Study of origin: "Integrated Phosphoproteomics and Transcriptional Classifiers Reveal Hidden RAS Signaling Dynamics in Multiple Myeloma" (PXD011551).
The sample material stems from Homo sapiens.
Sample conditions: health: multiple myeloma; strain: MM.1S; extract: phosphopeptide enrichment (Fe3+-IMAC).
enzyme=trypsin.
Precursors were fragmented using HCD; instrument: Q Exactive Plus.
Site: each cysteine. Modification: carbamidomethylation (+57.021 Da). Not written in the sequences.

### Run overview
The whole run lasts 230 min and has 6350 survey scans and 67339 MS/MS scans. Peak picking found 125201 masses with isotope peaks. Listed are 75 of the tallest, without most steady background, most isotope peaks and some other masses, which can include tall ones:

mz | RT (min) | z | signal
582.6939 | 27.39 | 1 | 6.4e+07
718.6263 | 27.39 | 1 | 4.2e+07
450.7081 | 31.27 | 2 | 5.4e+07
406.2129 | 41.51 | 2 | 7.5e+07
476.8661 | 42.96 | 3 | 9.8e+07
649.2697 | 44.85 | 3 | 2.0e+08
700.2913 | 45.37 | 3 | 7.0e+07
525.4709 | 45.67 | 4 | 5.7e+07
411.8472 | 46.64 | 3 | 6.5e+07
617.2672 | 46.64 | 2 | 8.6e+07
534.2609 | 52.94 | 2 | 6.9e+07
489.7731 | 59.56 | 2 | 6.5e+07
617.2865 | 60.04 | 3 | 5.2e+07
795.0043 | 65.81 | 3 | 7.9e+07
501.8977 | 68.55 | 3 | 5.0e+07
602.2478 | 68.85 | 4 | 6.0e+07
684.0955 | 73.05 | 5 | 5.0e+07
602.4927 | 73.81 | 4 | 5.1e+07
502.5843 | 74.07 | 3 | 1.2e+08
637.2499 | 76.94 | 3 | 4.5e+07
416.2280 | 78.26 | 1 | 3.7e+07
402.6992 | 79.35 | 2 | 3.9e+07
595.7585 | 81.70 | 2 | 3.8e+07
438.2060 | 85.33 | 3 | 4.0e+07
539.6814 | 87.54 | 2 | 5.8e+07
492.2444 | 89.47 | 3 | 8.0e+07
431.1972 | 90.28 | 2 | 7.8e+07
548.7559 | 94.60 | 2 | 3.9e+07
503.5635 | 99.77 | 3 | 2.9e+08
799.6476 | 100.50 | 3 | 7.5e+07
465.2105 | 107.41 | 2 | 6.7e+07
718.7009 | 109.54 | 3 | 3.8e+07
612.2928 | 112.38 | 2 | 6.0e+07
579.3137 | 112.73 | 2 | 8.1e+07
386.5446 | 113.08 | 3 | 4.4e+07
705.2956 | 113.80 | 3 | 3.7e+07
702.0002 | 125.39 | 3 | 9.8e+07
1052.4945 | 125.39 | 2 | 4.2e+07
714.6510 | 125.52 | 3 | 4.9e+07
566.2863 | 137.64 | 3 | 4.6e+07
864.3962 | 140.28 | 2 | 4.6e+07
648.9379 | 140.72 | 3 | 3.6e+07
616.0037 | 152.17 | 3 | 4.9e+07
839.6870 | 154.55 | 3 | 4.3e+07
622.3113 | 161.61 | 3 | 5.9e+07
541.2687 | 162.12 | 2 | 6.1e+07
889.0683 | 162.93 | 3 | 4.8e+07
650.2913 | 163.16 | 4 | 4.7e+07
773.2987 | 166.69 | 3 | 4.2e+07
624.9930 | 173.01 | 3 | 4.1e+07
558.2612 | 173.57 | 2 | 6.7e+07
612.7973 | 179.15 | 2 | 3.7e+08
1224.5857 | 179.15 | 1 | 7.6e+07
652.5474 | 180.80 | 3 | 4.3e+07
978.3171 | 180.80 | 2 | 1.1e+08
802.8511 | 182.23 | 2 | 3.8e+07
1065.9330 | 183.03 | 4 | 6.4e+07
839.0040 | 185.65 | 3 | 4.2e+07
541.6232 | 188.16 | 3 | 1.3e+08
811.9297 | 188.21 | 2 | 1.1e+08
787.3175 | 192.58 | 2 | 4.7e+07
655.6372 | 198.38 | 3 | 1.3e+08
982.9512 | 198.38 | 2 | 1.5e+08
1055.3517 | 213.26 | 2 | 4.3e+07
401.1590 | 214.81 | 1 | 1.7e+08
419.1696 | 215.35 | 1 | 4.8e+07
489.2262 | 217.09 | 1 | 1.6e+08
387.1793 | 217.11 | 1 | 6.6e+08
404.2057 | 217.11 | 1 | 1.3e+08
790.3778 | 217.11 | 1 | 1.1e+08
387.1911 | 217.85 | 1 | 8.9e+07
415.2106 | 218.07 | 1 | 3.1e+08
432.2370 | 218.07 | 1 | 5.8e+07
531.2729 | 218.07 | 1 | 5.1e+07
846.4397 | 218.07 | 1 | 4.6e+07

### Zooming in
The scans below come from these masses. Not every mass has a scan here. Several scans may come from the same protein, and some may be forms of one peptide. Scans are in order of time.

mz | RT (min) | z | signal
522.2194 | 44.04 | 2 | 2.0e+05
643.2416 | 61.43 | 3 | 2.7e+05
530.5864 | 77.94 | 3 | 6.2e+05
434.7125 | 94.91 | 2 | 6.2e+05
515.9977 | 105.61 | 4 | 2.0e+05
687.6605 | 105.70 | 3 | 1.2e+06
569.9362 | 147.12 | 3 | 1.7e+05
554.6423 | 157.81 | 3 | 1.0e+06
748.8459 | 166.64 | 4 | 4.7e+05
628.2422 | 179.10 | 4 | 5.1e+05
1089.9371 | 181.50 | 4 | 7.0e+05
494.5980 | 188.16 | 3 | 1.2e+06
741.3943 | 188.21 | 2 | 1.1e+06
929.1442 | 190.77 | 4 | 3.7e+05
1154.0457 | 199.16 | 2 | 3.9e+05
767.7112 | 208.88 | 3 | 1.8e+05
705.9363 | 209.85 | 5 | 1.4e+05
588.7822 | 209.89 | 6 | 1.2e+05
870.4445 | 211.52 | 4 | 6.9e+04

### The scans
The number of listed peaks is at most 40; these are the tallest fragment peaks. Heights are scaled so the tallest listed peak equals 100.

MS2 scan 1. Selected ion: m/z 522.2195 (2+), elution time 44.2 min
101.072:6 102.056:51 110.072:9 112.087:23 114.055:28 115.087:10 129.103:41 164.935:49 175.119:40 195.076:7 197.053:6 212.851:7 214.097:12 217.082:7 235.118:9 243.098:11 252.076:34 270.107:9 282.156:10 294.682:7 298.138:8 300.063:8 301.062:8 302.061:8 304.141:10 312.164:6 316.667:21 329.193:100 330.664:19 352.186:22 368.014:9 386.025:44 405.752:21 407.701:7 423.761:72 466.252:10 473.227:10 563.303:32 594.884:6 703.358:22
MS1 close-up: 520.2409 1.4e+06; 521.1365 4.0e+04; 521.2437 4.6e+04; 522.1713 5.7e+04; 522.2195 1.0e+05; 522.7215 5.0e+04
Call: [Acetyl]-AEAS[Phospho]PHPGR 99%
Source protein: E3 ubiquitin-protein ligase RNF126 (RNF126, Q9BV68)
Marked peaks: 102.056 -> imm E | 110.072 -> imm H | 112.087 -> imm R-NH3 | 114.055 -> b1 | 175.119 -> y1 | 243.098 -> b2 | 282.156 -> y5^2 | 312.164 -> y3-NH3 | 316.667 -> y6-H3PO4^2 | 329.193 -> y3 | 352.186 -> y7-H3PO4^2 | 466.252 -> y4 | 473.227 -> p-H3PO4^2 | 563.303 -> y5 | 703.358 -> y7-H3PO4

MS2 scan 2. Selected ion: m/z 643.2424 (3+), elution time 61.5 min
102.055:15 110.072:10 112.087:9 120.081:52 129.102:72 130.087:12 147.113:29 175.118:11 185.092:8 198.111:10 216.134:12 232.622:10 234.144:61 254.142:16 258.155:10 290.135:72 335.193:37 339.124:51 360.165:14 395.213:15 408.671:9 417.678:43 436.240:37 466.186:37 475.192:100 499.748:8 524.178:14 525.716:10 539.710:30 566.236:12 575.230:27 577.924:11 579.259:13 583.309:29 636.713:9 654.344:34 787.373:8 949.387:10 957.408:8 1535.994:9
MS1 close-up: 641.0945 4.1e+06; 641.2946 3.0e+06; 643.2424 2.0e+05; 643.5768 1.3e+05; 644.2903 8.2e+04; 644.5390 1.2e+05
Call: RTHS[Phospho]DAS[Phospho]DDEAFTTSK 99%
Source protein: Rho GTPase-activating protein 5 (ARHGAP5, Q13017)
Marked peaks: 102.055 -> imm E | 110.072 -> imm H | 112.087 -> imm R-NH3 | 120.081 -> imm F | 129.102 -> y1-H2O | 130.087 -> y1-NH3 | 147.113 -> y1 | 198.111 -> b3^2 | 216.134 -> y2-H2O | 232.622 -> b4-H3PO4^2 | 234.144 -> y2 | 258.155 -> b2 | 290.135 -> b5-H3PO4^2 | 335.193 -> y3 | 339.124 -> b5^2 | 395.213 -> b3 | 436.240 -> y4 | 524.178 -> b9-H3PO4^2 | 579.259 -> b5-H3PO4 | 583.309 -> y5 | 654.344 -> y6

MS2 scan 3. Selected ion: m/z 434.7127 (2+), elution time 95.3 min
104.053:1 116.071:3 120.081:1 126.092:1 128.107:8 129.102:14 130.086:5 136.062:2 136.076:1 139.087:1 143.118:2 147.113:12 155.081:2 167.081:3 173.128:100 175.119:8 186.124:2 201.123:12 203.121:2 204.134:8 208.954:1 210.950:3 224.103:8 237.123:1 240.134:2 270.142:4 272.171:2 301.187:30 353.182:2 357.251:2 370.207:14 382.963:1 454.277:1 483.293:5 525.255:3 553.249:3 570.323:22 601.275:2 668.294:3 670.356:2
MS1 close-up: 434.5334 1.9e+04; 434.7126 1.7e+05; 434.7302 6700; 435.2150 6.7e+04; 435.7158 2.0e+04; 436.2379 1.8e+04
Call: SLSLS[Phospho]PGK 98%
Source protein: Immunoglobulin gamma-1 heavy chain (P0DOX5)
Marked peaks: 129.102 -> y1-H2O | 130.086 -> y1-NH3 | 147.113 -> y1 | 155.081 -> int. PG | 173.128 -> a2 | 186.124 -> y2-H2O | 201.123 -> b2 | 204.134 -> y2 | 270.142 -> b3-H2O | 301.187 -> y3 | 370.207 -> y4-H3PO4 | 483.293 -> y5-H3PO4 | 570.323 -> y6-H3PO4 | 668.294 -> y6

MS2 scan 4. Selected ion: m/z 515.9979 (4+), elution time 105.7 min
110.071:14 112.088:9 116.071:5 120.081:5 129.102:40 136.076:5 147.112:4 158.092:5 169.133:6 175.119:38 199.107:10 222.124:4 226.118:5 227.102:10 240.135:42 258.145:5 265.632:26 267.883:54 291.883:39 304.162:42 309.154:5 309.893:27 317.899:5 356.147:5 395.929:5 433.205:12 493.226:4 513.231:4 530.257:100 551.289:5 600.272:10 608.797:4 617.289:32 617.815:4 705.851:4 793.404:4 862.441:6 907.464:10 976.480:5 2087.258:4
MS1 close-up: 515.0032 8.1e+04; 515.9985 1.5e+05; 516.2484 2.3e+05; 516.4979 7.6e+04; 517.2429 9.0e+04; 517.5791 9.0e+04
Call: EKS[Phospho]PVREPVDNLSPEER 90%
Source protein: Probable RNA-binding protein 23 (RBM23, Q86U06)
Marked peaks: 112.088 -> imm R-NH3 | 158.092 -> y1-NH3 | 175.119 -> y1 | 199.107 -> int. EP-CO | 227.102 -> int. EP | 240.135 -> b2-H2O | 258.145 -> b2 | 265.632 -> y4^2 | 304.162 -> y2 | 356.147 -> int. PEE | 433.205 -> y3 | 493.226 -> b8-H2O^2 | 513.231 -> y4-NH3 | 530.257 -> y4 | 617.289 -> y5

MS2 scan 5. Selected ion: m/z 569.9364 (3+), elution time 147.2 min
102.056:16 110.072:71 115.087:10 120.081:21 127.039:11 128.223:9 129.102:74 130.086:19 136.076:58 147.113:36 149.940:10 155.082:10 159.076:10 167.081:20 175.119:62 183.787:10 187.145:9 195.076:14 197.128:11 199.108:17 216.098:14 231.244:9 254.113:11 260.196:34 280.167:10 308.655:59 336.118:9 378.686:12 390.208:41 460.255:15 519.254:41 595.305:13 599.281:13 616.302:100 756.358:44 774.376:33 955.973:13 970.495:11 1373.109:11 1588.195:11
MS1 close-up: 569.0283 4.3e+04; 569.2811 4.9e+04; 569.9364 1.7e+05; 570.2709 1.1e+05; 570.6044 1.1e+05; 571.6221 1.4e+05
Call: ASSPSPLT[Phospho]IGTPESQR 35%; or ASSPS[Phospho]PLTIGTPESQR 25%; or ASS[Phospho]PSPLTIGTPESQR 15%; or ASSPSPLTIGT[Phospho]PESQR 10%
The fragments leave the site open.
Source protein: mRNA-decapping enzyme 1A (DCP1A, Q9NPI6)
Marked peaks (first sequence): 102.056 -> imm E | 159.076 -> b2 | 175.119 -> y1 | 199.108 -> int. TP | 216.098 -> int. SQ | 308.655 -> y5^2 | 378.686 -> y7-H2O^2 | 390.208 -> y3 | 519.254 -> y4 | 599.281 -> y5-NH3 | 616.302 -> y5 | 756.358 -> y7-H2O | 774.376 -> y7 | 970.495 -> y9-H3PO4

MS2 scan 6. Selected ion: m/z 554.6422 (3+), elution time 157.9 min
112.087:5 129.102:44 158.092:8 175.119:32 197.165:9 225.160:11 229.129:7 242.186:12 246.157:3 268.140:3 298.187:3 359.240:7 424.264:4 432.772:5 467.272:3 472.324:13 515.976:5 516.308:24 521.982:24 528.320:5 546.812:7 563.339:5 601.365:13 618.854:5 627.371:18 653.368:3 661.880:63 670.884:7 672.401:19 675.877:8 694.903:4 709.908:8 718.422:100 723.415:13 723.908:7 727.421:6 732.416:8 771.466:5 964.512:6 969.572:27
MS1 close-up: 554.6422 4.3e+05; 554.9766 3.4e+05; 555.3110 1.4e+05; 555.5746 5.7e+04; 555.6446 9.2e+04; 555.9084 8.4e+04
Call: KLS[Phospho]QRPTVAELLAR 99%
Source protein: Phosphatase and actin regulator 4 (PHACTR4, Q8IZ21)
Marked peaks: 112.087 -> imm R-NH3 | 158.092 -> y1-NH3 | 175.119 -> y1 | 225.160 -> b2-NH3 | 229.129 -> y2-NH3 | 242.186 -> b2 | 246.157 -> y2 | 298.187 -> b5-H3PO4^2 | 359.240 -> y3 | 472.324 -> y4 | 521.982 -> p-H3PO4^3 | 546.812 -> b10-H3PO4^2 | 563.339 -> y10^2 | 601.365 -> y5 | 618.854 -> y11-NH3^2 | 627.371 -> y11^2 | 661.880 -> y12-H3PO4^2 | 672.401 -> y6 | 718.422 -> y13-H3PO4^2 | 771.466 -> y7 | 969.572 -> y9

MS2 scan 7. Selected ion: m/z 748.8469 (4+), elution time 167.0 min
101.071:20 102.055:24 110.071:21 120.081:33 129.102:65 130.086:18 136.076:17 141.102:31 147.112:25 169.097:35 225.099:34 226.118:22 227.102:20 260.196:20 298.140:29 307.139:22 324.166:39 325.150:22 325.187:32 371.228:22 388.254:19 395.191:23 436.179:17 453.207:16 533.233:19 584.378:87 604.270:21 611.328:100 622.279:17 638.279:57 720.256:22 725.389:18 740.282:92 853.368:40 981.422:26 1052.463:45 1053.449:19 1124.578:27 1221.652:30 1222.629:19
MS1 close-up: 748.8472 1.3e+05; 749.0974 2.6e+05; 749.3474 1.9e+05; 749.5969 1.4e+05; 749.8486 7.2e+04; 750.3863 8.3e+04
Call: SHVEDGDIAGAPASS[Phospho]PEAPPAEQDPVQLK 70%; or SHVEDGDIAGAPAS[Phospho]SPEAPPAEQDPVQLK 20%
The fragments leave the site open.
Source protein: Ribosome-binding protein 1 (RRBP1, Q9P2E9)
Marked peaks (first sequence): 101.071 -> imm Q | 102.055 -> imm E | 110.071 -> imm H | 129.102 -> y1-H2O | 130.086 -> y1-NH3 | 141.102 -> int. AP-CO | 147.112 -> y1 | 169.097 -> int. AP | 225.099 -> b2 | 226.118 -> int. GAP | 227.102 -> int. PE | 260.196 -> y2 | 298.140 -> int. PEA | 324.166 -> b3 | 325.187 -> int. PVQ | 371.228 -> y3-NH3 | 388.254 -> y3 | 395.191 -> int. PEAP | 453.207 -> b4 | 584.378 -> y5 | 611.328 -> y11^2 | 638.279 -> int. PPAEQD | 740.282 -> b7 | 853.368 -> b8 | 981.422 -> b10 | 1052.463 -> b11 | 1124.578 -> y10 | 1221.652 -> y11

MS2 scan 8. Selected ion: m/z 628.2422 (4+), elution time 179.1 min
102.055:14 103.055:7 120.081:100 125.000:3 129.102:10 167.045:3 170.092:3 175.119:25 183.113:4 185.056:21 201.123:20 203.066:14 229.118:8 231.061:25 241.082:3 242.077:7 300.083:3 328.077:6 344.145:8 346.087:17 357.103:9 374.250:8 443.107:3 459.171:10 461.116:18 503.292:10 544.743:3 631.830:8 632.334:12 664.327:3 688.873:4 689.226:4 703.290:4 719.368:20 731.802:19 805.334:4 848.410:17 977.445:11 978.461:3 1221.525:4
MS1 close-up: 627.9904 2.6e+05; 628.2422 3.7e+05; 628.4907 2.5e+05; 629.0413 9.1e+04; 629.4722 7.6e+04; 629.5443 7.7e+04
Call: DDDDIDLFGS[Phospho]DDEEESEEAKR via the M+1 peak 99%
Source protein: Elongation factor 1-beta (EEF1B2, P24534)
Marked peaks: 102.055 -> imm E | 120.081 -> imm F | 175.119 -> y1 | 201.123 -> int. DI-CO | 203.066 -> a2 | 229.118 -> int. DI | 231.061 -> b2 | 328.077 -> b3-H2O | 344.145 -> int. DDI | 346.087 -> b3 | 374.250 -> y3 | 443.107 -> b4-H2O | 459.171 -> int. DDDI | 461.116 -> b4 | 503.292 -> y4 | 544.743 -> y9-H2O^2 | 632.334 -> y5 | 689.226 -> b6 | 703.290 -> y12-H3PO4^2 | 719.368 -> y6 | 731.802 -> y13-H3PO4^2 | 805.334 -> y14-H3PO4^2 | 848.410 -> y7 | 977.445 -> y8 | 1221.525 -> y10

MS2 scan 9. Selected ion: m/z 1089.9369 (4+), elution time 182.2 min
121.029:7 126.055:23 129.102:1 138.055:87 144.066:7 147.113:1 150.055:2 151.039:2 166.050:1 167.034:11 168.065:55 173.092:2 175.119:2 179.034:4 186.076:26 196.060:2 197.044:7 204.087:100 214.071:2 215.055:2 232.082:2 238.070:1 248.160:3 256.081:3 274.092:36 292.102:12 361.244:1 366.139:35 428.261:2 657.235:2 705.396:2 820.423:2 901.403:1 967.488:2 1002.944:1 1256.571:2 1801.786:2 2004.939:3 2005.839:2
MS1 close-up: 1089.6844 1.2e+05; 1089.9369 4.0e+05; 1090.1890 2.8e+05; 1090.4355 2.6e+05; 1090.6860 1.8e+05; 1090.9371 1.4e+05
Call: TAVNCSSDFDACLITK carrying about 2555 Da of N-glycan of unsettled composition 90%
Source protein: CD59 glycoprotein (CD59, P13987)
Marked peaks: 129.102 -> y1-H2O | 138.055 -> oxonium HexNAc fragment | 144.066 -> oxonium HexNAc fragment | 147.113 -> y1 | 168.065 -> oxonium HexNAc-2H2O | 173.092 -> b2 | 186.076 -> oxonium HexNAc-H2O | 204.087 -> oxonium HexNAc | 248.160 -> y2 | 274.092 -> oxonium NeuAc-H2O | 292.102 -> oxonium NeuAc | 361.244 -> y3 | 366.139 -> oxonium HexHexNAc | 657.235 -> oxonium HexHexNAcNeuAc | 705.396 -> y6 | 820.423 -> y7 | 901.403 -> Y0^2 | 967.488 -> y8 | 1002.944 -> Y1^2 | 1256.571 -> y11

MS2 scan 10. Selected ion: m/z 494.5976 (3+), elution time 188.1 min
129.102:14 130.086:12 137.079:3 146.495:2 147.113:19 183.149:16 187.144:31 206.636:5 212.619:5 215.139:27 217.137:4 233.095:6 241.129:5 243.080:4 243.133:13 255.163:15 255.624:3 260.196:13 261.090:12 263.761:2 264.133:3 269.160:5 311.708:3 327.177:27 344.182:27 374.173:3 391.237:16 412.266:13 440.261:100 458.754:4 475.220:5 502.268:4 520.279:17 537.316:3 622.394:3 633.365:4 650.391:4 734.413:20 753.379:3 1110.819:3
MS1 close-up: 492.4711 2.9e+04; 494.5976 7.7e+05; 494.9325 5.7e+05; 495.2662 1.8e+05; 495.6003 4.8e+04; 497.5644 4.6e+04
Call: TRS[Phospho]LPITIEMLK 95%; or T[Phospho]RSLPITIEMLK 5%
The fragments leave the site open.
Source protein: Phosphatase and actin regulator 4 (PHACTR4, Q8IZ21)
Marked peaks (first sequence): 129.102 -> y1-H2O | 130.086 -> y1-NH3 | 147.113 -> y1 | 187.144 -> int. IT-CO | 215.139 -> int. IT | 233.095 -> int. EM-CO | 241.129 -> b2-NH3 | 243.080 -> int. EM-H2O | 243.133 -> int. IE | 260.196 -> y2 | 261.090 -> int. EM | 269.160 -> b5-H3PO4^2 | 327.177 -> b3-H3PO4 | 344.182 -> int. TIE | 374.173 -> int. IEM | 391.237 -> y3 | 440.261 -> b4-H3PO4 | 475.220 -> int. TIEM | 502.268 -> y4-H2O | 520.279 -> y4 | 537.316 -> b5-H3PO4 | 633.365 -> y5 | 650.391 -> b6-H3PO4 | 734.413 -> y6

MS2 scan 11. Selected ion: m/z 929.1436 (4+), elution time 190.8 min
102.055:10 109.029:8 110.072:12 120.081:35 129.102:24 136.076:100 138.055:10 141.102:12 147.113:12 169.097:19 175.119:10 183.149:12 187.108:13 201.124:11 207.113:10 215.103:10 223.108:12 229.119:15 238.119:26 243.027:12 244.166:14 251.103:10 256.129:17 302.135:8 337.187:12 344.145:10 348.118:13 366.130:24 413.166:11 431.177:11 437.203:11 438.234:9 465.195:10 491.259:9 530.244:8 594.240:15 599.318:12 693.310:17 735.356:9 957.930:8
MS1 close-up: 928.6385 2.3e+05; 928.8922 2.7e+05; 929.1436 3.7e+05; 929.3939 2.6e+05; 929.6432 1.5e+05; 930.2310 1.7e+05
Call: unknown

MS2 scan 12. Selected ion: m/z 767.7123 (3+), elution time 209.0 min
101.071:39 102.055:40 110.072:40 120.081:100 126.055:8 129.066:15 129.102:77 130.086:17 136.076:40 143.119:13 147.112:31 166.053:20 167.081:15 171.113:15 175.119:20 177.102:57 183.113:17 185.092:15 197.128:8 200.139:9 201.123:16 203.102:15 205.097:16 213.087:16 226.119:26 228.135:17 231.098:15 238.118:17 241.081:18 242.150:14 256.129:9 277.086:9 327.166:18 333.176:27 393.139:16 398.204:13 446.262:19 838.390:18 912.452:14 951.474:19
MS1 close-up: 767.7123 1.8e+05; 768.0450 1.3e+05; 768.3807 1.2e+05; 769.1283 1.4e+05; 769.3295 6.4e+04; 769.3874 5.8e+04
Call: GFGDLKS[Phospho]PAGLQVLNDYLADK 90%
Source protein: Elongation factor 1-beta (EEF1B2, P24534)
Marked peaks: 101.071 -> imm Q | 120.081 -> imm F | 129.102 -> y1-H2O | 130.086 -> y1-NH3 | 136.076 -> imm Y | 147.112 -> y1 | 177.102 -> a2 | 205.097 -> b2 | 226.119 -> int. PAG | 242.150 -> int. AGL | 333.176 -> y3 | 393.139 -> int. NDY | 446.262 -> y4 | 838.390 -> y7 | 912.452 -> b10-H3PO4 | 951.474 -> y8

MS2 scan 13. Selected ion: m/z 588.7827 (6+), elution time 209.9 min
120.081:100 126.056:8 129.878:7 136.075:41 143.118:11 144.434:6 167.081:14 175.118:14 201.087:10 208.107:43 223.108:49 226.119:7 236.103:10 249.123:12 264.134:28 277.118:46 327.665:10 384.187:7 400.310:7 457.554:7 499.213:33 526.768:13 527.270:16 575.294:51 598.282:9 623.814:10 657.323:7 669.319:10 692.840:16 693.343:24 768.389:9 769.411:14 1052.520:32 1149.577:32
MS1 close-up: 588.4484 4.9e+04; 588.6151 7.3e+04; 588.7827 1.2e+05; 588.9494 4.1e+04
Call: SYIEGYVPSQADVAVFEAVSS[Phospho]PPPADLCHALR via the M+2 peak 15%; or S[Phospho]YIEGYVPSQADVAVFEAVSSPPPADLCHALR via the M+2 peak 15%; or SYIEGYVPSQADVAVFEAVS[Phospho]SPPPADLCHALR via the M+2 peak 10%; or SY[Phospho]IEGYVPSQADVAVFEAVSSPPPADLCHALR via the M+2 peak 5%
The fragments leave the site open.
Source protein: Elongation factor 1-beta (EEF1B2, P24534), if the peptide is right
Marked peaks (first sequence): 120.081 -> imm F | 136.075 -> imm Y | 175.118 -> y1 | 201.087 -> int. EA | 223.108 -> a2 | 249.123 -> int. FE-CO | 277.118 -> int. FE | 384.187 -> int. PSQA | 499.213 -> int. PSQAD | 526.768 -> y9^2 | 527.270 -> y9^2 iso1 | 575.294 -> y10^2 | 598.282 -> int. PSQADV | 623.814 -> y11^2 | 769.411 -> y6 | 1052.520 -> y9 | 1149.577 -> y10

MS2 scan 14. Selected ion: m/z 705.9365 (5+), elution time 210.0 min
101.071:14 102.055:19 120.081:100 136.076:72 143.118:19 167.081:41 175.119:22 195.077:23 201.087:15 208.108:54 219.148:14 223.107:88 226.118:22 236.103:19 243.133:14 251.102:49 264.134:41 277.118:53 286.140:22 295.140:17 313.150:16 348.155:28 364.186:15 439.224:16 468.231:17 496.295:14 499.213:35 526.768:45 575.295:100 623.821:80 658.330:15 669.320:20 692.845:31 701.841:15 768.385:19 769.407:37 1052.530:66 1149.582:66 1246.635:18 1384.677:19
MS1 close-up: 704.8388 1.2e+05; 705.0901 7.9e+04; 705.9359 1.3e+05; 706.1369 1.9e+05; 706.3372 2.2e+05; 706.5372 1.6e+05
Call: SYIEGYVPSQADVAVFEAVSS[Phospho]PPPADLCHALR 80%; or SYIEGYVPSQADVAVFEAVS[Phospho]SPPPADLCHALR 5%
The fragments leave the site open.
Source protein: Elongation factor 1-beta (EEF1B2, P24534)
Marked peaks (first sequence): 101.071 -> imm Q | 102.055 -> imm E | 120.081 -> imm F | 136.076 -> imm Y | 175.119 -> y1 | 201.087 -> int. EA | 223.107 -> a2 | 243.133 -> int. IE | 251.102 -> b2 | 277.118 -> int. FE | 286.140 -> int. ADV | 295.140 -> int. PSQ-H2O | 313.150 -> int. PSQ | 348.155 -> int. FEA | 364.186 -> b3 | 496.295 -> y4 | 499.213 -> int. PSQAD | 526.768 -> y9^2 | 575.295 -> y10^2 | 623.821 -> y11^2 | 658.330 -> y12-H3PO4^2 | 701.841 -> y13-H3PO4^2 | 769.407 -> y6 | 1052.530 -> y9 | 1149.582 -> y10 | 1246.635 -> y11

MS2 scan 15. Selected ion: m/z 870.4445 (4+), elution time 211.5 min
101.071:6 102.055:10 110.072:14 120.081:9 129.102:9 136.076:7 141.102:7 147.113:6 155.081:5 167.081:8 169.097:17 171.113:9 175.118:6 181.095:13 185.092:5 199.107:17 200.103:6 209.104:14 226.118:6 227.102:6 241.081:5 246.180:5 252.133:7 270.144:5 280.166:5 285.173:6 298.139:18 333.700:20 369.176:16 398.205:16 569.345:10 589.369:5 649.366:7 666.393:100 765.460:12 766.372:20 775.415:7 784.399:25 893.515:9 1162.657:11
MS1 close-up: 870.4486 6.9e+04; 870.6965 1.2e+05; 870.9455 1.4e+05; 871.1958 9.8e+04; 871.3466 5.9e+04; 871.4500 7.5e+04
Call: HAPTYTIPLS[Phospho]PVLS[Phospho]PTLPAEAPTAQVPPSLPR 70%; or HAPTYTIPLS[Phospho]PVLSPT[Phospho]LPAEAPTAQVPPSLPR 10%
The fragments leave the site open.
Source protein: mRNA-decapping enzyme 1A (DCP1A, Q9NPI6)
Marked peaks (first sequence): 101.071 -> imm Q | 102.055 -> imm E | 110.072 -> imm H | 136.076 -> imm Y | 141.102 -> int. AP-CO | 167.081 -> int. PS-H2O | 169.097 -> int. AP | 171.113 -> int. PT-CO | 175.118 -> y1 | 181.095 -> int. PT-H2O | 185.092 -> int. PS | 199.107 -> int. PT | 200.103 -> int. AQ | 209.104 -> b2 | 252.133 -> int. APT-H2O | 270.144 -> int. APT | 285.173 -> y5^2 | 298.139 -> int. PAE | 333.700 -> y6^2 | 369.176 -> int. PAEA | 398.205 -> int. PTAQ | 569.345 -> y5 | 649.366 -> y6-NH3 | 666.393 -> y6 | 765.460 -> y7 | 784.399 -> b7 | 893.515 -> y8 | 1162.657 -> y11

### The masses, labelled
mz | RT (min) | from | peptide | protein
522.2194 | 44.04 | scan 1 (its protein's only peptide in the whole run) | [Acetyl]-AEAS[Phospho]PHPGR | RNF126 (rests on one peptide)
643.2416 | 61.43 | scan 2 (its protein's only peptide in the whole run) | RTHS[Phospho]DAS[Phospho]DDEAFTTSK | ARHGAP5 (rests on one peptide)
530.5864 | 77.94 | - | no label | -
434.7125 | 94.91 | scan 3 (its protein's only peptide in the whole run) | SLSLS[Phospho]PGK | Immunoglobulin gamma-1 heavy chain (P0DOX5) (rests on one peptide)
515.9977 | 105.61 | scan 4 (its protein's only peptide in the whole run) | EKS[Phospho]PVREPVDNLSPEER | RBM23 (rests on one peptide)
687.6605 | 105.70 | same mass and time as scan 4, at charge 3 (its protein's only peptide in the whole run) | EKS[Phospho]PVREPVDNLSPEER | RBM23 (rests on one peptide)
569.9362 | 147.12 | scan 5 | ASSPSPLT[Phospho]IGTPESQR (site uncertain) | DCP1A
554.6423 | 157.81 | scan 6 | KLS[Phospho]QRPTVAELLAR | PHACTR4
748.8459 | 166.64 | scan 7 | SHVEDGDIAGAPASS[Phospho]PEAPPAEQDPVQLK (site uncertain) | RRBP1
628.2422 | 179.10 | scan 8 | DDDDIDLFGS[Phospho]DDEEESEEAKR via the M+1 peak | EEF1B2
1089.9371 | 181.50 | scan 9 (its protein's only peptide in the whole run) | TAVNCSSDFDACLITK carrying about 2555 Da of N-glycan of unsettled composition | CD59 (rests on one peptide)
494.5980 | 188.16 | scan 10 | TRS[Phospho]LPITIEMLK (site uncertain) | PHACTR4
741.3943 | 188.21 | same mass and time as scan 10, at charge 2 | TRS[Phospho]LPITIEMLK (site uncertain) | PHACTR4
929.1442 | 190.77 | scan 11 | no label | -
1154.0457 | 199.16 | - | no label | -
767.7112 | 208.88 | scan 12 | GFGDLKS[Phospho]PAGLQVLNDYLADK | EEF1B2
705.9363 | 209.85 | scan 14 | SYIEGYVPSQADVAVFEAVSS[Phospho]PPPADLCHALR (site uncertain) | EEF1B2
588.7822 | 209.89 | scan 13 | SYIEGYVPSQADVAVFEAVSS[Phospho]PPPADLCHALR via the M+2 peak (only a guess) | EEF1B2, if the peptide is right
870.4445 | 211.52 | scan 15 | HAPTYTIPLS[Phospho]PVLS[Phospho]PTLPAEAPTAQVPPSLPR (site uncertain) | DCP1A

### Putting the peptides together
- Scans 5 and 15: 2 peptides of mRNA-decapping enzyme 1A (DCP1A, Q9NPI6). These scans cover residues 306-337 and 521-536 of its 582 residues.
- Scans 6 and 10: 2 peptides of Phosphatase and actin regulator 4 (PHACTR4, Q8IZ21). These scans cover residues 462-473 and 626-639 of its 702 residues.
- Scans 8, 12 and 14: 3 peptides of Elongation factor 1-beta (EEF1B2, P24534). These scans cover residues 2-54 and 97-117 of its 225 residues. Scan 13 may belong here too.